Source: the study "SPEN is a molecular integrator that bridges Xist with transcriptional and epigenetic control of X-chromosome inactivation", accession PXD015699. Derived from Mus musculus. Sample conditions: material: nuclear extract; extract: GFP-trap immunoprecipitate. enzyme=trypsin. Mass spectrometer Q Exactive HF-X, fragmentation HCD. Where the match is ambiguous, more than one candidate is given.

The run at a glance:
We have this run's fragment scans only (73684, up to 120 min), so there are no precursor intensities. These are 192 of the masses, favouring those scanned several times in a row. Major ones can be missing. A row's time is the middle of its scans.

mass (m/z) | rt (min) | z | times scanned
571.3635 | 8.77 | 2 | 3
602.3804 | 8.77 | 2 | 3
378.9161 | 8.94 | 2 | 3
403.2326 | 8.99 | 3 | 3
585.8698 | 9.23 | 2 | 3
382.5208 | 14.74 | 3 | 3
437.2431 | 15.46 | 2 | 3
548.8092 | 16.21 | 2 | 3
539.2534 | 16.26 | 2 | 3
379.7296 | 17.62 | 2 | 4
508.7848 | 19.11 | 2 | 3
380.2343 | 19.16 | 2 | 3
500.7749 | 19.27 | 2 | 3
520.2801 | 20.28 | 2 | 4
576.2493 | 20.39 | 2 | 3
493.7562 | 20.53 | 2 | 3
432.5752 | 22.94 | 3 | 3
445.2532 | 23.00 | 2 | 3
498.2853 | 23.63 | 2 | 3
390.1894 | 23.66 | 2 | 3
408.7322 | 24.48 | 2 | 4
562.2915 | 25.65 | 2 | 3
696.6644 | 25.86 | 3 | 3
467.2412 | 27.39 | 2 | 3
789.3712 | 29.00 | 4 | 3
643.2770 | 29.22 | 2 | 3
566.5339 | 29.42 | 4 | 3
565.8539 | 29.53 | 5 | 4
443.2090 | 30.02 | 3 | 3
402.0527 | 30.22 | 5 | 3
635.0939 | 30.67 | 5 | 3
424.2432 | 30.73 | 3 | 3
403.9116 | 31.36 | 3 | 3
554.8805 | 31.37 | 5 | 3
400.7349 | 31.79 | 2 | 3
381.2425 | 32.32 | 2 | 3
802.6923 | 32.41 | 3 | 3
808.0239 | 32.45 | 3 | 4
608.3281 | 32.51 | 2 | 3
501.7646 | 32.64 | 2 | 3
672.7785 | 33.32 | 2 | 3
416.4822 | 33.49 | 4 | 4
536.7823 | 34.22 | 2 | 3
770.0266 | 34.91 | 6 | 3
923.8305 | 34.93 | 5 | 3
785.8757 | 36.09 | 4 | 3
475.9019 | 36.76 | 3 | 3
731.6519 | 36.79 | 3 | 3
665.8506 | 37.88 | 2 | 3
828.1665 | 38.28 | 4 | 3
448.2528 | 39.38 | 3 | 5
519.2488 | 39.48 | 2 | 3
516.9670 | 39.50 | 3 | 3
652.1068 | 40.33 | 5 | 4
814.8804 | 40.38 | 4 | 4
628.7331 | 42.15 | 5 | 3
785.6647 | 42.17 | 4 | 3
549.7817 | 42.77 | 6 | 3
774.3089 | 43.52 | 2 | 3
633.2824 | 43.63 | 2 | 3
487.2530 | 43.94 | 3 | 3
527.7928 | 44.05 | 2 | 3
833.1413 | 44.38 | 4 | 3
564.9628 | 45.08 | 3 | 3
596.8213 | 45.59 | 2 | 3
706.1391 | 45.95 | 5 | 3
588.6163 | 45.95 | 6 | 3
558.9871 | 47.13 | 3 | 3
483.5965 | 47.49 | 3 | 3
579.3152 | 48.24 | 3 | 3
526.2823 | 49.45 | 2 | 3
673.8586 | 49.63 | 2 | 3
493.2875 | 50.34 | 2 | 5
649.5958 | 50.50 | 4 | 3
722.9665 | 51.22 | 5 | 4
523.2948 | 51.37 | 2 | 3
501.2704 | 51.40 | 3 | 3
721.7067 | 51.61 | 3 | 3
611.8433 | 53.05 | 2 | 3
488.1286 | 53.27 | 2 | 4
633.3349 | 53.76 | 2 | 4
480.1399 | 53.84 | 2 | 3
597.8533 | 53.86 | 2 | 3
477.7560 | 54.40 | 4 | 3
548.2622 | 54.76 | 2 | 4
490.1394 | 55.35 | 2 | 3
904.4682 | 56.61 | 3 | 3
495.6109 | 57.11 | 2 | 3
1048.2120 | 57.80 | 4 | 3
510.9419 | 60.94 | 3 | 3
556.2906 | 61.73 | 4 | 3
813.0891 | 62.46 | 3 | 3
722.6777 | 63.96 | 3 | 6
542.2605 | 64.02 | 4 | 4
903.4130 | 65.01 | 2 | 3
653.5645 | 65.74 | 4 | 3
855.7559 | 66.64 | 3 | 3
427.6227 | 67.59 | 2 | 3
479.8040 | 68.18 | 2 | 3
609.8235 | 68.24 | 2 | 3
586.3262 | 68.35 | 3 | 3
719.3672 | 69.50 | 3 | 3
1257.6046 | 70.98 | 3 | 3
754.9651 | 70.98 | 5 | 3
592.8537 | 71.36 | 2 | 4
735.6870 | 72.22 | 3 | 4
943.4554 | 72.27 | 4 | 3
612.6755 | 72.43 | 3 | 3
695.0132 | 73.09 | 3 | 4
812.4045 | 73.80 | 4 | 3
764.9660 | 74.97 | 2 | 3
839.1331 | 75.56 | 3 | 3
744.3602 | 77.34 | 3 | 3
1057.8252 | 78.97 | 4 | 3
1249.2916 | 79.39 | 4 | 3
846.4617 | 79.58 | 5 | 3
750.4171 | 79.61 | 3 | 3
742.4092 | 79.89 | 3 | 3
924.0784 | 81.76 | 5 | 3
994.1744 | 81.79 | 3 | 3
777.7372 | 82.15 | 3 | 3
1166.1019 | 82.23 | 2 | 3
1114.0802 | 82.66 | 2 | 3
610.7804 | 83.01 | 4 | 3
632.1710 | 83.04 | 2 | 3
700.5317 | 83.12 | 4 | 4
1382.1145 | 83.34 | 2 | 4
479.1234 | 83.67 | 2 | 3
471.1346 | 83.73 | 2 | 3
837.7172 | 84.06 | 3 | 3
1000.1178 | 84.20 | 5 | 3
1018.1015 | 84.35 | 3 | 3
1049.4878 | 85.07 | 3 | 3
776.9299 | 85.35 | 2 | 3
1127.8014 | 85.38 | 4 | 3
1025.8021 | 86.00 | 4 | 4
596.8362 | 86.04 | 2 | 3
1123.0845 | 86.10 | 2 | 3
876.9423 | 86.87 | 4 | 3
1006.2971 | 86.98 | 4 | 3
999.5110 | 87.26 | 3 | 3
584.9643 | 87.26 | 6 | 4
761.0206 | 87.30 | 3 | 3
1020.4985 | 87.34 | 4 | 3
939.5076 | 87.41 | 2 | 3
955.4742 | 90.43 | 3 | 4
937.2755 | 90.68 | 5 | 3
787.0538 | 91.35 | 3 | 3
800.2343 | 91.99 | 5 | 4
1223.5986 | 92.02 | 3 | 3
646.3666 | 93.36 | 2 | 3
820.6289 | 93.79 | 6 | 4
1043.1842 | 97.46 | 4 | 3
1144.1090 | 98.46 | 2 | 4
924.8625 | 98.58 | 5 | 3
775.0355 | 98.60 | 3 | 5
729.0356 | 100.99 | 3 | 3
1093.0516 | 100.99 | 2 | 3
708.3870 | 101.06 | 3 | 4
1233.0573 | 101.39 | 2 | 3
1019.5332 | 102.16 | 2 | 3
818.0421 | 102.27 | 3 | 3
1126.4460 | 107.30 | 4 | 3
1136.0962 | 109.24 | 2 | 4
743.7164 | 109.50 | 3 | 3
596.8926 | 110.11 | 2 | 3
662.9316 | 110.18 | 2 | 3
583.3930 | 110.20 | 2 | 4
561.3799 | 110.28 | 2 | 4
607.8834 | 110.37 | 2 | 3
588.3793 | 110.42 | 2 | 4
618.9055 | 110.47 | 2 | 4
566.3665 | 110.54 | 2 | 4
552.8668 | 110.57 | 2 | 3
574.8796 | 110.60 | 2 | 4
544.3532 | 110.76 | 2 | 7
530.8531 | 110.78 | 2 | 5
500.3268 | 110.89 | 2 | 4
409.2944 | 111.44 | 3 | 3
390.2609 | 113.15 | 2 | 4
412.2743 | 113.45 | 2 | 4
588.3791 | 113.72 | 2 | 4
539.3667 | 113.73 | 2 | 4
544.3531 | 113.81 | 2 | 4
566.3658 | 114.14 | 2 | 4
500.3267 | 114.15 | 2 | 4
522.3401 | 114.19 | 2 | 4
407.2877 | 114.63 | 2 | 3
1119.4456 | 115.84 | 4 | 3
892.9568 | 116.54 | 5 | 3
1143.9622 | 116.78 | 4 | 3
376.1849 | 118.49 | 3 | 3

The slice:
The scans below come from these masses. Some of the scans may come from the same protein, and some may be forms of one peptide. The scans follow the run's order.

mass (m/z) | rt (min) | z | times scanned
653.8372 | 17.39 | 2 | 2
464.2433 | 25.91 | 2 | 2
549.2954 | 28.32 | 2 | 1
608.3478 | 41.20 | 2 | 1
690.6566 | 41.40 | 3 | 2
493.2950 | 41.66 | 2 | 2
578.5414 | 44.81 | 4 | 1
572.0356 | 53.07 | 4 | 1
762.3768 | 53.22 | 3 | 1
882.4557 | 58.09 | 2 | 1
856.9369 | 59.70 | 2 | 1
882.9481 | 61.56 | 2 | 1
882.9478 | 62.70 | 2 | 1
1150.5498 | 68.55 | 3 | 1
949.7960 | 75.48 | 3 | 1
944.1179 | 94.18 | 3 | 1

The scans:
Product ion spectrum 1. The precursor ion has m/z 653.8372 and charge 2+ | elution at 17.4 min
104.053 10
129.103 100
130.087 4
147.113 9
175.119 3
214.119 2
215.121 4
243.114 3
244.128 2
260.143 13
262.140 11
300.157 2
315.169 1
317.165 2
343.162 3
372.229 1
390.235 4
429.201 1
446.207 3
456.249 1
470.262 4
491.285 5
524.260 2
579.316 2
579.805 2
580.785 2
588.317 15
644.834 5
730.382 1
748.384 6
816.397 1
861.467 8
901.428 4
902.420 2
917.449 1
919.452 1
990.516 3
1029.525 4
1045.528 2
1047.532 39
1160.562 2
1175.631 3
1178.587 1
Ions assigned: 104.05 is Imm-M | 129.10 is y1-H2O | 130.09 is y1-NH3 | 147.11 is y1 | 243.11 is b2-NH3 | 244.13 is y2-H2O | 260.14 is b2 | 262.14 is y2 | 300.16 is internal GEL | 315.17 is internal KGE | 317.17 is b3 | 390.24 is y3 | 429.20 is internal GELE | 446.21 is b4 | 491.29 is y4 | 579.32 is y10-H2O²⁺ | 579.81 is y10-NH3²⁺ | 580.79 is b10²⁺ | 588.32 is y10²⁺ | 644.83 is prec-H2O²⁺ | 748.38 is y6 | 816.40 is b7 | 861.47 is y7 | 917.45 is b8 | 990.52 is y8 | 1029.53 is y9-H2O | 1045.53 is b9 | 1047.53 is y9 | 1160.56 is b10 | 1175.63 is y10
Peptide call: MKGELEQTKDK
How sure: high, 99%
From: Pre-mRNA-splicing regulator WTAP (Wtap, Q9ER69)

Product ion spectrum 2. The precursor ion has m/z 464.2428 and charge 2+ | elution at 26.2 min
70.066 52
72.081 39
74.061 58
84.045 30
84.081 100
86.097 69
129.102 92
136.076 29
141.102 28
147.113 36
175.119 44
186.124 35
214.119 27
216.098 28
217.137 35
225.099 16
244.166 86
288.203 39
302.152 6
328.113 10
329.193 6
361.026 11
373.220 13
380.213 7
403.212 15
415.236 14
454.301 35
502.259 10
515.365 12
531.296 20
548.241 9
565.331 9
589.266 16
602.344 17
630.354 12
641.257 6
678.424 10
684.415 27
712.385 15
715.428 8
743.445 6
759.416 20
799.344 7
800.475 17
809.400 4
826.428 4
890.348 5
Ions assigned: 70.07 is Imm-P | 74.06 is a1 | 84.05 is Imm-E-H2O | 84.08 is Imm-K-NH3 | 86.10 is Imm-L/I | 129.10 is y1-H2O | 147.11 is y1 | 216.10 is b2 | 244.17 is y2 | 328.11 is b3-NH3 | 454.30 is y4 | 565.33 is y5-H2O | 712.39 is y6 | 809.40 is y7-NH3 | 826.43 is y7
Peptide call: TNEEPLPK
How sure: high, 99%
From: Pre-mRNA-splicing regulator WTAP (Wtap, Q9ER69)

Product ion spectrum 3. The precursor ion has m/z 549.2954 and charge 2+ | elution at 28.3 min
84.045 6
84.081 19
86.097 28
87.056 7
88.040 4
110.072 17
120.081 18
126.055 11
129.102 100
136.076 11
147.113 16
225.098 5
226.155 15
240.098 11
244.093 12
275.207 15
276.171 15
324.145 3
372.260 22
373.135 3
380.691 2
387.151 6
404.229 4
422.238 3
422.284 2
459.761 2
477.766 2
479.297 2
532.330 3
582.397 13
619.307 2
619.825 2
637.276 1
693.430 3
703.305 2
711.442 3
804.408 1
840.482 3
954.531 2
Ions assigned: 84.05 is Imm-E-H2O | 84.08 is Imm-K-NH3 | 86.10 is Imm-L/I | 87.06 is Imm-N | 129.10 is y1-H2O | 147.11 is y1 | 240.10 is b2-H2O | 275.21 is y2 | 372.26 is y3 | 373.14 is internal NEE | 387.15 is b3 | 477.77 is y8²⁺ | 582.40 is y5 | 693.43 is y6-H2O | 711.44 is y6 | 840.48 is y7 | 954.53 is y8
Peptide call: [+42.0106]-TNEEPLPKK
How sure: high, 99%
From: Pre-mRNA-splicing regulator WTAP (Wtap, Q9ER69)

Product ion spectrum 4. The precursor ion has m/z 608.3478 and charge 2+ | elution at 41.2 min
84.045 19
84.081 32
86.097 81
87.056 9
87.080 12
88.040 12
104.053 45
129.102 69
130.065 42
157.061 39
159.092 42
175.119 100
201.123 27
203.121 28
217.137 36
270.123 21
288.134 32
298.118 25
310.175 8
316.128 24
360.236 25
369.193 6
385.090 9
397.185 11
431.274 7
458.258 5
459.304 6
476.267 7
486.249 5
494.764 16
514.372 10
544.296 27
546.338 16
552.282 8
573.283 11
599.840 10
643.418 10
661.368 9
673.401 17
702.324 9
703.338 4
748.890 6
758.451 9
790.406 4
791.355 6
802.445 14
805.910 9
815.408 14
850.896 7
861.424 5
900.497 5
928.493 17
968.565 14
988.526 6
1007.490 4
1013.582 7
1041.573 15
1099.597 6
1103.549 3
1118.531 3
Ions assigned: 84.05 is Imm-E-H2O | 86.10 is Imm-L/I | 88.04 is Imm-D | 104.05 is Imm-M | 175.12 is y1 | 203.12 is a2 | 458.26 is b4 | 514.37 is y4 | 573.28 is b5 | 599.84 is prec-NH3²⁺ | 643.42 is y5 | 702.32 is b6 | 815.41 is b7 | 900.50 is a8 | 928.49 is b8 | 968.57 is y8-NH3 | 1013.58 is a9 | 1041.57 is b9 | 1099.60 is y9-NH3
Peptide call: VMARDELILR
How sure: high, 99%
From: Pre-mRNA-splicing regulator WTAP (Wtap, Q9ER69)

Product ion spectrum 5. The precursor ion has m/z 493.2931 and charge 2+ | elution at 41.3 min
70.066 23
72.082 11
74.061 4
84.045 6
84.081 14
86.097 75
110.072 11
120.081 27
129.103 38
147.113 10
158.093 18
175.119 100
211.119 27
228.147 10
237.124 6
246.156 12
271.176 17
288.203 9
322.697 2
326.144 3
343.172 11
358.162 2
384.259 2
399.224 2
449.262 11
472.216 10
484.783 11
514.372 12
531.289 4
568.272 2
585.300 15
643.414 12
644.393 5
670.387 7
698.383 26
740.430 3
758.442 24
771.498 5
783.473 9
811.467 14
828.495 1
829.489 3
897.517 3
Against scan 4, the neutral mass is about 230.11 Da lighter. The peaks in common include that scan's y1, y4 and y5. Moved by the same mass: that scan's b4 to 228.15 (b2 here), b5 to 343.17 (b3 here), b6 to 472.22 (b4 here), b7 to 585.30 (b5 here), b8 to 698.38 (b6 here).
Ions assigned: 84.05 is Imm-E-H2O | 86.10 is Imm-L/I | 158.09 is y1-NH3 | 175.12 is y1 | 211.12 is b2-NH3 | 228.15 is b2 | 271.18 is y2-NH3 | 288.20 is y2 | 326.14 is b3-NH3 | 343.17 is b3 | 358.16 is internal DEL | 384.26 is y3-NH3 | 449.26 is y7-NH3²⁺ | 472.22 is b4 | 484.78 is prec-NH3²⁺ | 514.37 is y4 | 568.27 is b5-NH3 | 585.30 is b5 | 643.41 is y5 | 670.39 is a6 | 698.38 is b6 | 740.43 is y6-H2O | 758.44 is y6 | 783.47 is a7 | 811.47 is b7 | 897.52 is y7-NH3
Peptide call: ARDELILR
How sure: high, 99%
From: Pre-mRNA-splicing regulator WTAP (Wtap, Q9ER69)

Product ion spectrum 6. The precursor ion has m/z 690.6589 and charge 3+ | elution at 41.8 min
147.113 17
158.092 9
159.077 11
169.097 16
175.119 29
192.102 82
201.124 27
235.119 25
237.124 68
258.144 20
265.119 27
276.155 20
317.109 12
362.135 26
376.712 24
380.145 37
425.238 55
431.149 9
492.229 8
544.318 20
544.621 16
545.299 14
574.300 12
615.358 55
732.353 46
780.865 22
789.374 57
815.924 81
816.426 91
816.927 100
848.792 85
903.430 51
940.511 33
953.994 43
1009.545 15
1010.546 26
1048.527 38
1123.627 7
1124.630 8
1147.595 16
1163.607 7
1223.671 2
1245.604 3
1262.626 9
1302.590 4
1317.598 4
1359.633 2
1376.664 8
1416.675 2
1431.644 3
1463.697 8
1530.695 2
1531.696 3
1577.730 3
Ions assigned: 147.11 is y1 | 237.12 is a2 | 258.14 is y2-H2O | 265.12 is b2 | 276.16 is y2 | 317.11 is internal SND | 362.14 is b3-H2O | 380.15 is b3 | 431.15 is internal NSND | 492.23 is y4 | 574.30 is y10²⁺ | 732.35 is y13²⁺ | 780.87 is b14-H2O²⁺ | 789.37 is y14²⁺ | 903.43 is y16²⁺ | 1048.53 is y9 | 1147.60 is y10 | 1245.60 is y11-NH3 | 1262.63 is y11 | 1359.63 is y12-NH3 | 1376.66 is y12 | 1463.70 is y13 | 1577.73 is y14
Peptide call: YTDLNSNDVTGLRESEEK
How sure: high, 99%
From: Pre-mRNA-splicing regulator WTAP (Wtap, Q9ER69)

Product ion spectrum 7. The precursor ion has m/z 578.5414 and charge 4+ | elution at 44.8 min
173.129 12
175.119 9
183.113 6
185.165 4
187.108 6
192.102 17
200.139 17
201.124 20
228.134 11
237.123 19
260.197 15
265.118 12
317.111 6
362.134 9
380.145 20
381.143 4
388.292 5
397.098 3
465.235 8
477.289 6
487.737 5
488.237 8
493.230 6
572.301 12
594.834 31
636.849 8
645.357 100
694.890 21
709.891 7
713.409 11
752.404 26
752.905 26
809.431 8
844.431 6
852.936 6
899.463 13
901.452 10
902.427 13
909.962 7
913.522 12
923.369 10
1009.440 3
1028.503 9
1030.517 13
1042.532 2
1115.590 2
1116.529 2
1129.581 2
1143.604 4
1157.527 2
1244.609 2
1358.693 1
Relative to scan 6, the neutral mass is about 241.18 Da heavier. Shared peaks include that scan's b2 and b3. Shifted by that mass, divided by the ion's charge: scan 6's y1 to 388.29 (y3 here), y10²⁺ to 694.89 (y12²⁺ here), y13²⁺ to 852.94 (y15²⁺ here), y14²⁺ to 909.96 (y16²⁺ here).
Ions assigned: 173.13 is internal VT-CO | 183.11 is internal VT-H2O | 200.14 is internal LN-CO | 201.12 is internal VT | 228.13 is internal LN | 237.12 is a2 | 260.20 is y2 | 265.12 is b2 | 317.11 is internal SND | 362.13 is b3-H2O | 380.15 is b3 | 388.29 is y3 | 465.24 is a4 | 493.23 is b4 | 594.83 is y10²⁺ | 636.85 is y11-NH3²⁺ | 645.36 is y11²⁺ | 694.89 is y12²⁺ | 752.40 is y13²⁺ | 752.91 is y13²⁺ M+1 | 809.43 is y14²⁺ | 852.94 is y15²⁺ | 901.45 is y16-NH3²⁺ | 909.96 is y16²⁺ | 923.37 is b8
Peptide call: YTDLNSNDVTGLRESEEKLK
How sure: high, 99%
From: Pre-mRNA-splicing regulator WTAP (Wtap, Q9ER69)

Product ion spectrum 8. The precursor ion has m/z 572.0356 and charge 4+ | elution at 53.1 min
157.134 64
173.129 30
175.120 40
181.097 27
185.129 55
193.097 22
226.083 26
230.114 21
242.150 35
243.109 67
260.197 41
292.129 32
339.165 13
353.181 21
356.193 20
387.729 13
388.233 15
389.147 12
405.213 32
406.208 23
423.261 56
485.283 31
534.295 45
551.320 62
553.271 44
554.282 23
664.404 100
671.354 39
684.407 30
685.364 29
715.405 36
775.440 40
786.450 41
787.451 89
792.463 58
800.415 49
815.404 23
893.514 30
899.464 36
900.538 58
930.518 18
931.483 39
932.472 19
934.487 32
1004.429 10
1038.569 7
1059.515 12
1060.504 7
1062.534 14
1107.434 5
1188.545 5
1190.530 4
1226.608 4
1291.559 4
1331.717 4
Ions assigned: 157.13 is a2 | 185.13 is b2 | 260.20 is y2 | 389.15 is internal QEM | 405.21 is internal IQY | 423.26 is y3 | 534.30 is y4-NH3 | 551.32 is y4 | 664.40 is y5 | 775.44 is y6-NH3 | 792.46 is y6 | 800.42 is b7 | 893.51 is y7 | 1059.52 is b9 | 1226.61 is y10 | 1291.56 is b11
Peptide call: LATKEQEMQECTTQIQYLK
How sure: high, 99%
From: Pre-mRNA-splicing regulator WTAP (Wtap, Q9ER69)

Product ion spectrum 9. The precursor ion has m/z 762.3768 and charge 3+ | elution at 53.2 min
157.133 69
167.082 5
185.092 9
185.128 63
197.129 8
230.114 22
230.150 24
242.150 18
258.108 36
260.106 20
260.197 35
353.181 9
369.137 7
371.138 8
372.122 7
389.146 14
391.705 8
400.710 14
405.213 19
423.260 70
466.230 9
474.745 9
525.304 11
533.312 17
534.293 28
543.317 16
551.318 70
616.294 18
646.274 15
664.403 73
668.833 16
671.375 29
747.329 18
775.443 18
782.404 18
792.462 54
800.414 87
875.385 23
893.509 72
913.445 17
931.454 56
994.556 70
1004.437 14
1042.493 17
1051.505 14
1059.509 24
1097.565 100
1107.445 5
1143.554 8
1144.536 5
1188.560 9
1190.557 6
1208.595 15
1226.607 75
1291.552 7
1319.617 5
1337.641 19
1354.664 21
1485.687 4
Same neutral mass as scan 8, in a different charge state and at about the same time. Shared peaks include that scan's b9, y2, y3, y4, y5, y6, y7 and y10.
Ions assigned: 157.13 is a2 | 185.13 is b2 | 230.11 is internal TQ | 230.15 is internal TK | 242.15 is internal QI | 258.11 is internal EQ | 260.11 is internal MQ | 260.20 is y2 | 371.14 is internal QEM-H2O | 389.15 is internal QEM | 391.71 is b7-H2O²⁺ | 400.71 is b7²⁺ | 405.21 is internal IQY | 423.26 is y3 | 466.23 is b8²⁺ | 525.30 is b5-H2O | 534.29 is y4-NH3 | 543.32 is b5 | 551.32 is y4 | 664.40 is y5 | 668.83 is y11-H2O²⁺ | 671.38 is b6 | 747.33 is b13²⁺ | 782.40 is b7-H2O | 792.46 is y6 | 800.41 is b7 | 893.51 is y7 | 913.45 is b8-H2O | 931.45 is b8 | 994.56 is y8 | 1042.49 is b9-NH3 | 1059.51 is b9 | 1097.57 is y9 | 1188.56 is b10 | 1208.60 is y10-H2O | 1226.61 is y10 | 1337.64 is y11-NH3 | 1354.66 is y11
Peptide call: LATKEQEMQECTTQIQYLK
How sure: high, 99%
From: Pre-mRNA-splicing regulator WTAP (Wtap, Q9ER69)

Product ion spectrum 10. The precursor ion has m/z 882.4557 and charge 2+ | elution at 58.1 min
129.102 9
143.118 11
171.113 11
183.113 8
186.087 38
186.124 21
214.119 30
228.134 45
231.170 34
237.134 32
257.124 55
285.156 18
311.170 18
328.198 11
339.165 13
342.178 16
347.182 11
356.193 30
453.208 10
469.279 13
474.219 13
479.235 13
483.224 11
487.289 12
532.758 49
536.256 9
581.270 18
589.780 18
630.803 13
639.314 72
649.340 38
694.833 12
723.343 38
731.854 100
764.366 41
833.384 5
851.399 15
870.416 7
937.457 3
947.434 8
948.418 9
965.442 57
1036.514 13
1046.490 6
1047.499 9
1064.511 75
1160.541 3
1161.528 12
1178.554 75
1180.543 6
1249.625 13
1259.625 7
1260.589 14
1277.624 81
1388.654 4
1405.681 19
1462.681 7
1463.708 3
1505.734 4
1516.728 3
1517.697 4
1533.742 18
Ions assigned: 143.12 is internal GL-CO | 171.11 is internal GL | 186.09 is internal QG | 186.12 is internal NV-CO | 214.12 is internal NV | 228.13 is internal VQ | 231.17 is y2 | 237.13 is b2 | 257.12 is internal QGA | 285.16 is internal NGL | 342.18 is internal VQN | 347.18 is b3-H2O | 356.19 is internal VQGA | 474.22 is b9-H2O²⁺ | 479.24 is b4 | 483.22 is b9²⁺ | 487.29 is y5 | 532.76 is b10²⁺ | 536.26 is b5 | 581.27 is b11-NH3²⁺ | 589.78 is b11²⁺ | 630.80 is b12-NH3²⁺ | 639.31 is b12²⁺ | 649.34 is b6 | 694.83 is b13-NH3²⁺ | 723.34 is b14-NH3²⁺ | 731.85 is b14²⁺ | 764.37 is b7 | 833.38 is b8-H2O | 851.40 is b8 | 947.43 is b9-H2O | 948.42 is b9-NH3 | 965.44 is b9 | 1036.51 is a10 | 1046.49 is b10-H2O | 1064.51 is b10 | 1160.54 is b11-H2O | 1161.53 is b11-NH3 | 1178.55 is b11 | 1249.63 is a12 | 1260.59 is b12-NH3 | 1277.62 is b12 | 1388.65 is b13-NH3 | 1405.68 is b13 | 1505.73 is a15 | 1533.74 is b15
Peptide call: HVQNGLDSNVNVQGAVL
How sure: high, 99%
From: a variant or close relative of Pre-mRNA-splicing regulator WTAP (Wtap, Q9ER69)

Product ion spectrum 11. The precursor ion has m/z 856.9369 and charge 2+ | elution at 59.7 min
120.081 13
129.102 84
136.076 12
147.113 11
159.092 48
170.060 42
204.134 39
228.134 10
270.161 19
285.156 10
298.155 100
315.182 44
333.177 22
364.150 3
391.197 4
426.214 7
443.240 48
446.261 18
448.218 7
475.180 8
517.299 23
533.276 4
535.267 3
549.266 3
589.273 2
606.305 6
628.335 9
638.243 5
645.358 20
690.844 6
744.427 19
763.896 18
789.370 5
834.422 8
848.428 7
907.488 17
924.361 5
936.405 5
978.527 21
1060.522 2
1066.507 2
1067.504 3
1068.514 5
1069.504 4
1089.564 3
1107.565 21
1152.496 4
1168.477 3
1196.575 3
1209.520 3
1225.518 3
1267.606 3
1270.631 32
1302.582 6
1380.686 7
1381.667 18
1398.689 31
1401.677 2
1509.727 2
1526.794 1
Ions assigned: 129.10 is y1-H2O | 136.08 is Imm-Y | 147.11 is y1 | 159.09 is Imm-W | 204.13 is y2 | 228.13 is internal VQ | 298.16 is b2-NH3 | 315.18 is b2 | 333.18 is y3 | 364.15 is internal YEA | 391.20 is internal YVQ | 426.21 is b3-NH3 | 443.24 is b3 | 446.26 is y4 | 517.30 is y5 | 549.27 is internal KQYE | 589.27 is b4-NH3 | 606.31 is b4 | 628.34 is y6-NH3 | 645.36 is y6 | 690.84 is b11²⁺ | 744.43 is y7 | 763.90 is y13²⁺ | 848.43 is prec-NH3²⁺ | 907.49 is y8 | 978.53 is y9 | 1068.51 is b8 | 1089.56 is y10-H2O | 1107.57 is y10 | 1196.58 is b9 | 1267.61 is b10 | 1270.63 is y11 | 1380.69 is b11 | 1381.67 is y12-NH3 | 1398.69 is y12 | 1509.73 is b12 | 1526.79 is y13
Peptide call: WKQYEAYVQALEGK
How sure: high, 99%
From: Pre-mRNA-splicing regulator WTAP (Wtap, Q9ER69)

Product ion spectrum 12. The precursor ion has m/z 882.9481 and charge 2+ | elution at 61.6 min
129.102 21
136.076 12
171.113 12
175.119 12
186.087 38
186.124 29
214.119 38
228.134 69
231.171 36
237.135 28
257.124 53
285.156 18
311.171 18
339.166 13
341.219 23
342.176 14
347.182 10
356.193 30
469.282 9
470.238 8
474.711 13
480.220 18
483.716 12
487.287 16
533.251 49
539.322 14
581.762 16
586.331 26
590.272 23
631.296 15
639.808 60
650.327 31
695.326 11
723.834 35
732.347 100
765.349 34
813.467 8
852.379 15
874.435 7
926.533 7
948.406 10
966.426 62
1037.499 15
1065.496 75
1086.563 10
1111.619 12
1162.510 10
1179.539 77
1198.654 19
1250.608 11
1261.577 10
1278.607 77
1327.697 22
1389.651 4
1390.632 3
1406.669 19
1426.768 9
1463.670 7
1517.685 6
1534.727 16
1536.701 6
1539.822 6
Compared with scan 10, the neutral mass is about 0.98 Da heavier. Recurring here: that scan's b2, y2 and y5. Shifted by that mass: that scan's b4 to 480.22, b6 to 650.33, b7 to 765.35, b8 to 852.38, b9 to 966.43.
Ions assigned: 171.11 is internal GL | 186.09 is internal QG | 186.12 is internal NV-CO | 214.12 is internal NV | 228.13 is internal VQ | 231.17 is y2 | 237.14 is b2 | 257.12 is internal QGA | 285.16 is internal VQG | 341.22 is y4-H2O | 342.18 is internal NVQ | 347.18 is b3-H2O | 356.19 is internal VQGA | 474.71 is b9-H2O²⁺ | 480.22 is b4 | 483.72 is b9²⁺ | 487.29 is y5 | 533.25 is b10²⁺ | 581.76 is b11-NH3²⁺ | 590.27 is b11²⁺ | 631.30 is b12-NH3²⁺ | 639.81 is b12²⁺ | 650.33 is b6 | 695.33 is b13-NH3²⁺ | 723.83 is b14-NH3²⁺ | 732.35 is b14²⁺ | 765.35 is b7 | 852.38 is b8 | 874.44 is prec-NH3²⁺ | 966.43 is b9 | 1037.50 is a10 | 1065.50 is b10 | 1162.51 is b11-NH3 | 1179.54 is b11 | 1250.61 is a12 | 1261.58 is b12-NH3 | 1278.61 is b12 | 1389.65 is b13-NH3 | 1406.67 is b13 | 1517.69 is b15-NH3 | 1534.73 is b15
Peptide call: HVQN[+0.9840]GLDSNVNVQGAVL
How sure: high, 98%
From: a variant or close relative of Pre-mRNA-splicing regulator WTAP (Wtap, Q9ER69)

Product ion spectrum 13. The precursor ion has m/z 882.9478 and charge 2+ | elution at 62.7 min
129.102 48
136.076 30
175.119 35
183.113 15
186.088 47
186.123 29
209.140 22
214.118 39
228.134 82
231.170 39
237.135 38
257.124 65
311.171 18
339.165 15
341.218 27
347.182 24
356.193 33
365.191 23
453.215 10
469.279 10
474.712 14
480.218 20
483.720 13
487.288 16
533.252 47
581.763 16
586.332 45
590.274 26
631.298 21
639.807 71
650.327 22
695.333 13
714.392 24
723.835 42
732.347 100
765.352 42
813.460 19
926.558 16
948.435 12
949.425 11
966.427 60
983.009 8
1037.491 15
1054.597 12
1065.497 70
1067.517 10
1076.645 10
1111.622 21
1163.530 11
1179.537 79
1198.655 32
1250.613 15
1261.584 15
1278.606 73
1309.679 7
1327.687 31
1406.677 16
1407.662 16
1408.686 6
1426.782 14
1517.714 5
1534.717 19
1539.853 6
Same precursor as scan 12. The peaks in common include scan 12's b11²⁺, b12, b12²⁺, b13, b14²⁺, b15, y2 and y5.
Ions assigned: 186.09 is internal QG | 186.12 is internal NV-CO | 209.14 is a2 | 214.12 is internal NV | 228.13 is internal VQ | 231.17 is y2 | 237.14 is b2 | 257.12 is internal QGA | 341.22 is y4-H2O | 347.18 is b3-H2O | 356.19 is internal VQGA | 365.19 is b3 | 474.71 is b9-H2O²⁺ | 480.22 is b4 | 483.72 is b9²⁺ | 487.29 is y5 | 533.25 is b10²⁺ | 581.76 is b11-NH3²⁺ | 590.27 is b11²⁺ | 631.30 is b12-NH3²⁺ | 639.81 is b12²⁺ | 650.33 is b6 | 723.84 is b14-NH3²⁺ | 732.35 is b14²⁺ | 765.35 is b7 | 966.43 is b9 | 1065.50 is b10 | 1179.54 is b11 | 1250.61 is a12 | 1261.58 is b12-NH3 | 1278.61 is b12 | 1406.68 is b13 | 1534.72 is b15
Peptide call: HVQN[+0.9840]GLDSNVNVQGAVL
How sure: high, 98%
From: a variant or close relative of Pre-mRNA-splicing regulator WTAP (Wtap, Q9ER69)

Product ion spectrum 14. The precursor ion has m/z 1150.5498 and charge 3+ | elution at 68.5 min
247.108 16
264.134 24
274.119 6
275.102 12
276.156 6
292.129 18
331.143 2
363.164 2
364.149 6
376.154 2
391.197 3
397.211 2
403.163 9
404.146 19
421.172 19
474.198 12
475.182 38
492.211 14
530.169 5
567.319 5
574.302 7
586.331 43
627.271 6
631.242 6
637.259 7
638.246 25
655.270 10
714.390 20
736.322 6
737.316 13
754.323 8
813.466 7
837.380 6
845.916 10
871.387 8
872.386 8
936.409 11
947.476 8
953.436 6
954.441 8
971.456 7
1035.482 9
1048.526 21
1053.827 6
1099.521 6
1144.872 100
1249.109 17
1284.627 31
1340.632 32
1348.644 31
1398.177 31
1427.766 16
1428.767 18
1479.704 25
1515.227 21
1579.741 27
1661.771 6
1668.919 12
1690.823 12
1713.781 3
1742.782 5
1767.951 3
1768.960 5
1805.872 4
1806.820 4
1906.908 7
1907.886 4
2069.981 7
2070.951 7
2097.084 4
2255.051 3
Compared with scan 6, the neutral mass is about 1379.67 Da heavier. Shared peaks include scan 6's y2, y9 and y10²⁺.
Ions assigned: 264.13 is a2 | 274.12 is b2-H2O | 275.10 is b2-NH3 | 276.16 is y2 | 292.13 is b2 | 364.15 is internal YEA | 391.20 is internal YVQ | 403.16 is b3-H2O | 404.15 is b3-NH3 | 421.17 is b3 | 474.20 is b4-H2O | 475.18 is b4-NH3 | 492.21 is b4 | 574.30 is y10²⁺ | 637.26 is b5-H2O | 638.25 is b5-NH3 | 655.27 is b5 | 736.32 is b6-H2O | 737.32 is b6-NH3 | 845.92 is y15²⁺ | 936.41 is b8-NH3 | 947.48 is y8 | 953.44 is b8 | 1035.48 is y18²⁺ | 1048.53 is y9 | 1099.52 is y19²⁺ | 1144.87 is prec-NH3³⁺ | 1249.11 is y22²⁺ | 1284.63 is y23²⁺ | 1348.64 is y24²⁺ | 1398.18 is y25²⁺ | 1479.70 is b26²⁺ | 1515.23 is y27²⁺ | 1579.74 is y28²⁺ | 1690.82 is y15 | 1742.78 is b15-NH3 | 1805.87 is y16 | 1906.91 is y17 | 2069.98 is y18 | 2255.05 is y20
Peptide call: QYEAYVQALEGKYTDLNSNDVTGLRESEEK
How sure: high, 99%
From: Pre-mRNA-splicing regulator WTAP (Wtap, Q9ER69)

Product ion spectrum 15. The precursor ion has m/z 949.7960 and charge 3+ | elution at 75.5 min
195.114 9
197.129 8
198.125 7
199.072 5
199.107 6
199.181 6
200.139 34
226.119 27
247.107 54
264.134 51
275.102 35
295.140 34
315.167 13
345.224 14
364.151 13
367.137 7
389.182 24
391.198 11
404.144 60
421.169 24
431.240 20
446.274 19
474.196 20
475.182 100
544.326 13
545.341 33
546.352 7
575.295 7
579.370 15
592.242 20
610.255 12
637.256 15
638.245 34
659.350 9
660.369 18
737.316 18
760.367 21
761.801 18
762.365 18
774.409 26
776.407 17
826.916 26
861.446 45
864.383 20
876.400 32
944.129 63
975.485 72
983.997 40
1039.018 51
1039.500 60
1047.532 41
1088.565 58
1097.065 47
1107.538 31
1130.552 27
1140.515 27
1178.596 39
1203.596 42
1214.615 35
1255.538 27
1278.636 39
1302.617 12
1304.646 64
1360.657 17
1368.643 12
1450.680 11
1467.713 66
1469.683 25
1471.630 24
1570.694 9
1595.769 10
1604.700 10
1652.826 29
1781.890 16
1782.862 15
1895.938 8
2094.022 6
Compared with scan 14, the neutral mass is about 602.26 Da lighter. Recurring here: scan 14's b3. Shifted by that mass: that scan's y8 to 345.22 (y3 here), y9 to 446.27 (y4 here), y15 to 1088.57 (y10 here), y16 to 1203.60 (y11 here), y17 to 1304.65 (y12 here).
Ions assigned: 264.13 is a2 | 275.10 is b2-NH3 | 315.17 is internal EGK | 345.22 is y3 | 364.15 is internal YEA | 391.20 is internal YVQ | 404.14 is b3-NH3 | 421.17 is b3 | 446.27 is y4 | 474.20 is b4-H2O | 475.18 is b4-NH3 | 545.34 is y5 | 637.26 is b5-H2O | 638.25 is b5-NH3 | 660.37 is y6 | 737.32 is b6-NH3 | 774.41 is y7 | 826.92 is y15²⁺ | 861.45 is y8 | 864.38 is b7-H2O | 944.13 is prec-NH3³⁺ | 975.49 is y9 | 1039.02 is y19-NH3²⁺ | 1047.53 is y19²⁺ | 1088.57 is y10 | 1097.07 is y20²⁺ | 1178.60 is y21²⁺ | 1203.60 is y11 | 1278.64 is y23²⁺ | 1304.65 is y12 | 1450.68 is y13-NH3 | 1467.71 is y13 | 1652.83 is y15 | 1781.89 is y16
Peptide call: QYEAYVQALEGKYTDLNSNDVTGLR
How sure: high, 99%
From: Pre-mRNA-splicing regulator WTAP (Wtap, Q9ER69)

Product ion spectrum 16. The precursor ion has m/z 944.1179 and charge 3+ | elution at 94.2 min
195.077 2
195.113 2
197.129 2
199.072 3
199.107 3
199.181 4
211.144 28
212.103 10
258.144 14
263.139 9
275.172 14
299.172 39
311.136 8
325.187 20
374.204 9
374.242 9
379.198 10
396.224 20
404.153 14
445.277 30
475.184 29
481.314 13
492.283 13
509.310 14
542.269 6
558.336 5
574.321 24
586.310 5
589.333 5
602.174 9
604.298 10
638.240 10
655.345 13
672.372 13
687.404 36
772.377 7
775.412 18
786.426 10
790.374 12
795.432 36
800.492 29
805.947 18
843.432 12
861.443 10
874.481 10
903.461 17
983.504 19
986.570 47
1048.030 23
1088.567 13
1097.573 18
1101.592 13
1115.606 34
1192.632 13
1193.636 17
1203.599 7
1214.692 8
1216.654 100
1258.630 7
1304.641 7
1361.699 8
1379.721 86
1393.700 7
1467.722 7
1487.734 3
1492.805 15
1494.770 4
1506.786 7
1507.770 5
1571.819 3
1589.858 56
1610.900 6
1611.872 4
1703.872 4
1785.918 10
Compared with scan 15, this peptide measures about 17.03 Da lighter. The peaks in common include that scan's y8, y10, y11, y12 and y13.
Ions assigned: 379.20 is y7-NH3²⁺ | 475.18 is b4 | 638.24 is b5 | 843.43 is y8-H2O | 861.44 is y8 | 983.50 is y18²⁺ | 1088.57 is y10 | 1203.60 is y11 | 1304.64 is y12 | 1467.72 is y13
Peptide call: [-17.0265]-QYEAYVQALEGKYTDLNSNDVTGLR
How sure: fairly high, 90%
From: Pre-mRNA-splicing regulator WTAP (Wtap, Q9ER69)
Probably co-isolated: LANPLYTEWILEAVQK/2 at m/z 944.52, with 275.17 is y2 | 299.17 is b3 | 374.24 is y3 | 396.22 is b4 | 445.28 is y4 | 509.31 is b5 | 574.32 is y5 | 672.37 is b6 | 687.40 is y6 | 800.49 is y7 | 986.57 is y8 | 1115.61 is y9 | 1216.65 is y10 | 1379.72 is y11 | 1492.81 is y12 | 1589.86 is y13

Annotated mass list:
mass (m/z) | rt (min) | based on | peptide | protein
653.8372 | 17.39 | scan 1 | MKGELEQTKDK | Wtap
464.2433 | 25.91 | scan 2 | TNEEPLPK | Wtap
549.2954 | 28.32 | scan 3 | [+42.0106]-TNEEPLPKK | Wtap
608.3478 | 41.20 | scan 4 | VMARDELILR | Wtap
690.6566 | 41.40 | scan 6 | YTDLNSNDVTGLRESEEK | Wtap
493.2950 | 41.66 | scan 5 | ARDELILR | Wtap
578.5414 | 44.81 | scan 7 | YTDLNSNDVTGLRESEEKLK | Wtap
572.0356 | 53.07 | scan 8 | LATKEQEMQECTTQIQYLK | Wtap
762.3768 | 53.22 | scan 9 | LATKEQEMQECTTQIQYLK | Wtap
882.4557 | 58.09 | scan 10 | HVQNGLDSNVNVQGAVL | a variant or close relative of Wtap
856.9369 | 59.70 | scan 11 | WKQYEAYVQALEGK | Wtap
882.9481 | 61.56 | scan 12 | HVQN[+0.9840]GLDSNVNVQGAVL | a variant or close relative of Wtap
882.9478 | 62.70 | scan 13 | HVQN[+0.9840]GLDSNVNVQGAVL | a variant or close relative of Wtap
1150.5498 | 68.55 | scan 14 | QYEAYVQALEGKYTDLNSNDVTGLRESEEK | Wtap
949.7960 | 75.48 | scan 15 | QYEAYVQALEGKYTDLNSNDVTGLR | Wtap
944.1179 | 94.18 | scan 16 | [-17.0265]-QYEAYVQALEGKYTDLNSNDVTGLR | Wtap

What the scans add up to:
- Scans 1, 2, 3, 4, 5, 6, 7, 8, 9, 10, 11, 12, 13, 14, 15 and 16: 12 peptides of Pre-mRNA-splicing regulator WTAP (Wtap, Q9ER69) or of its close relatives.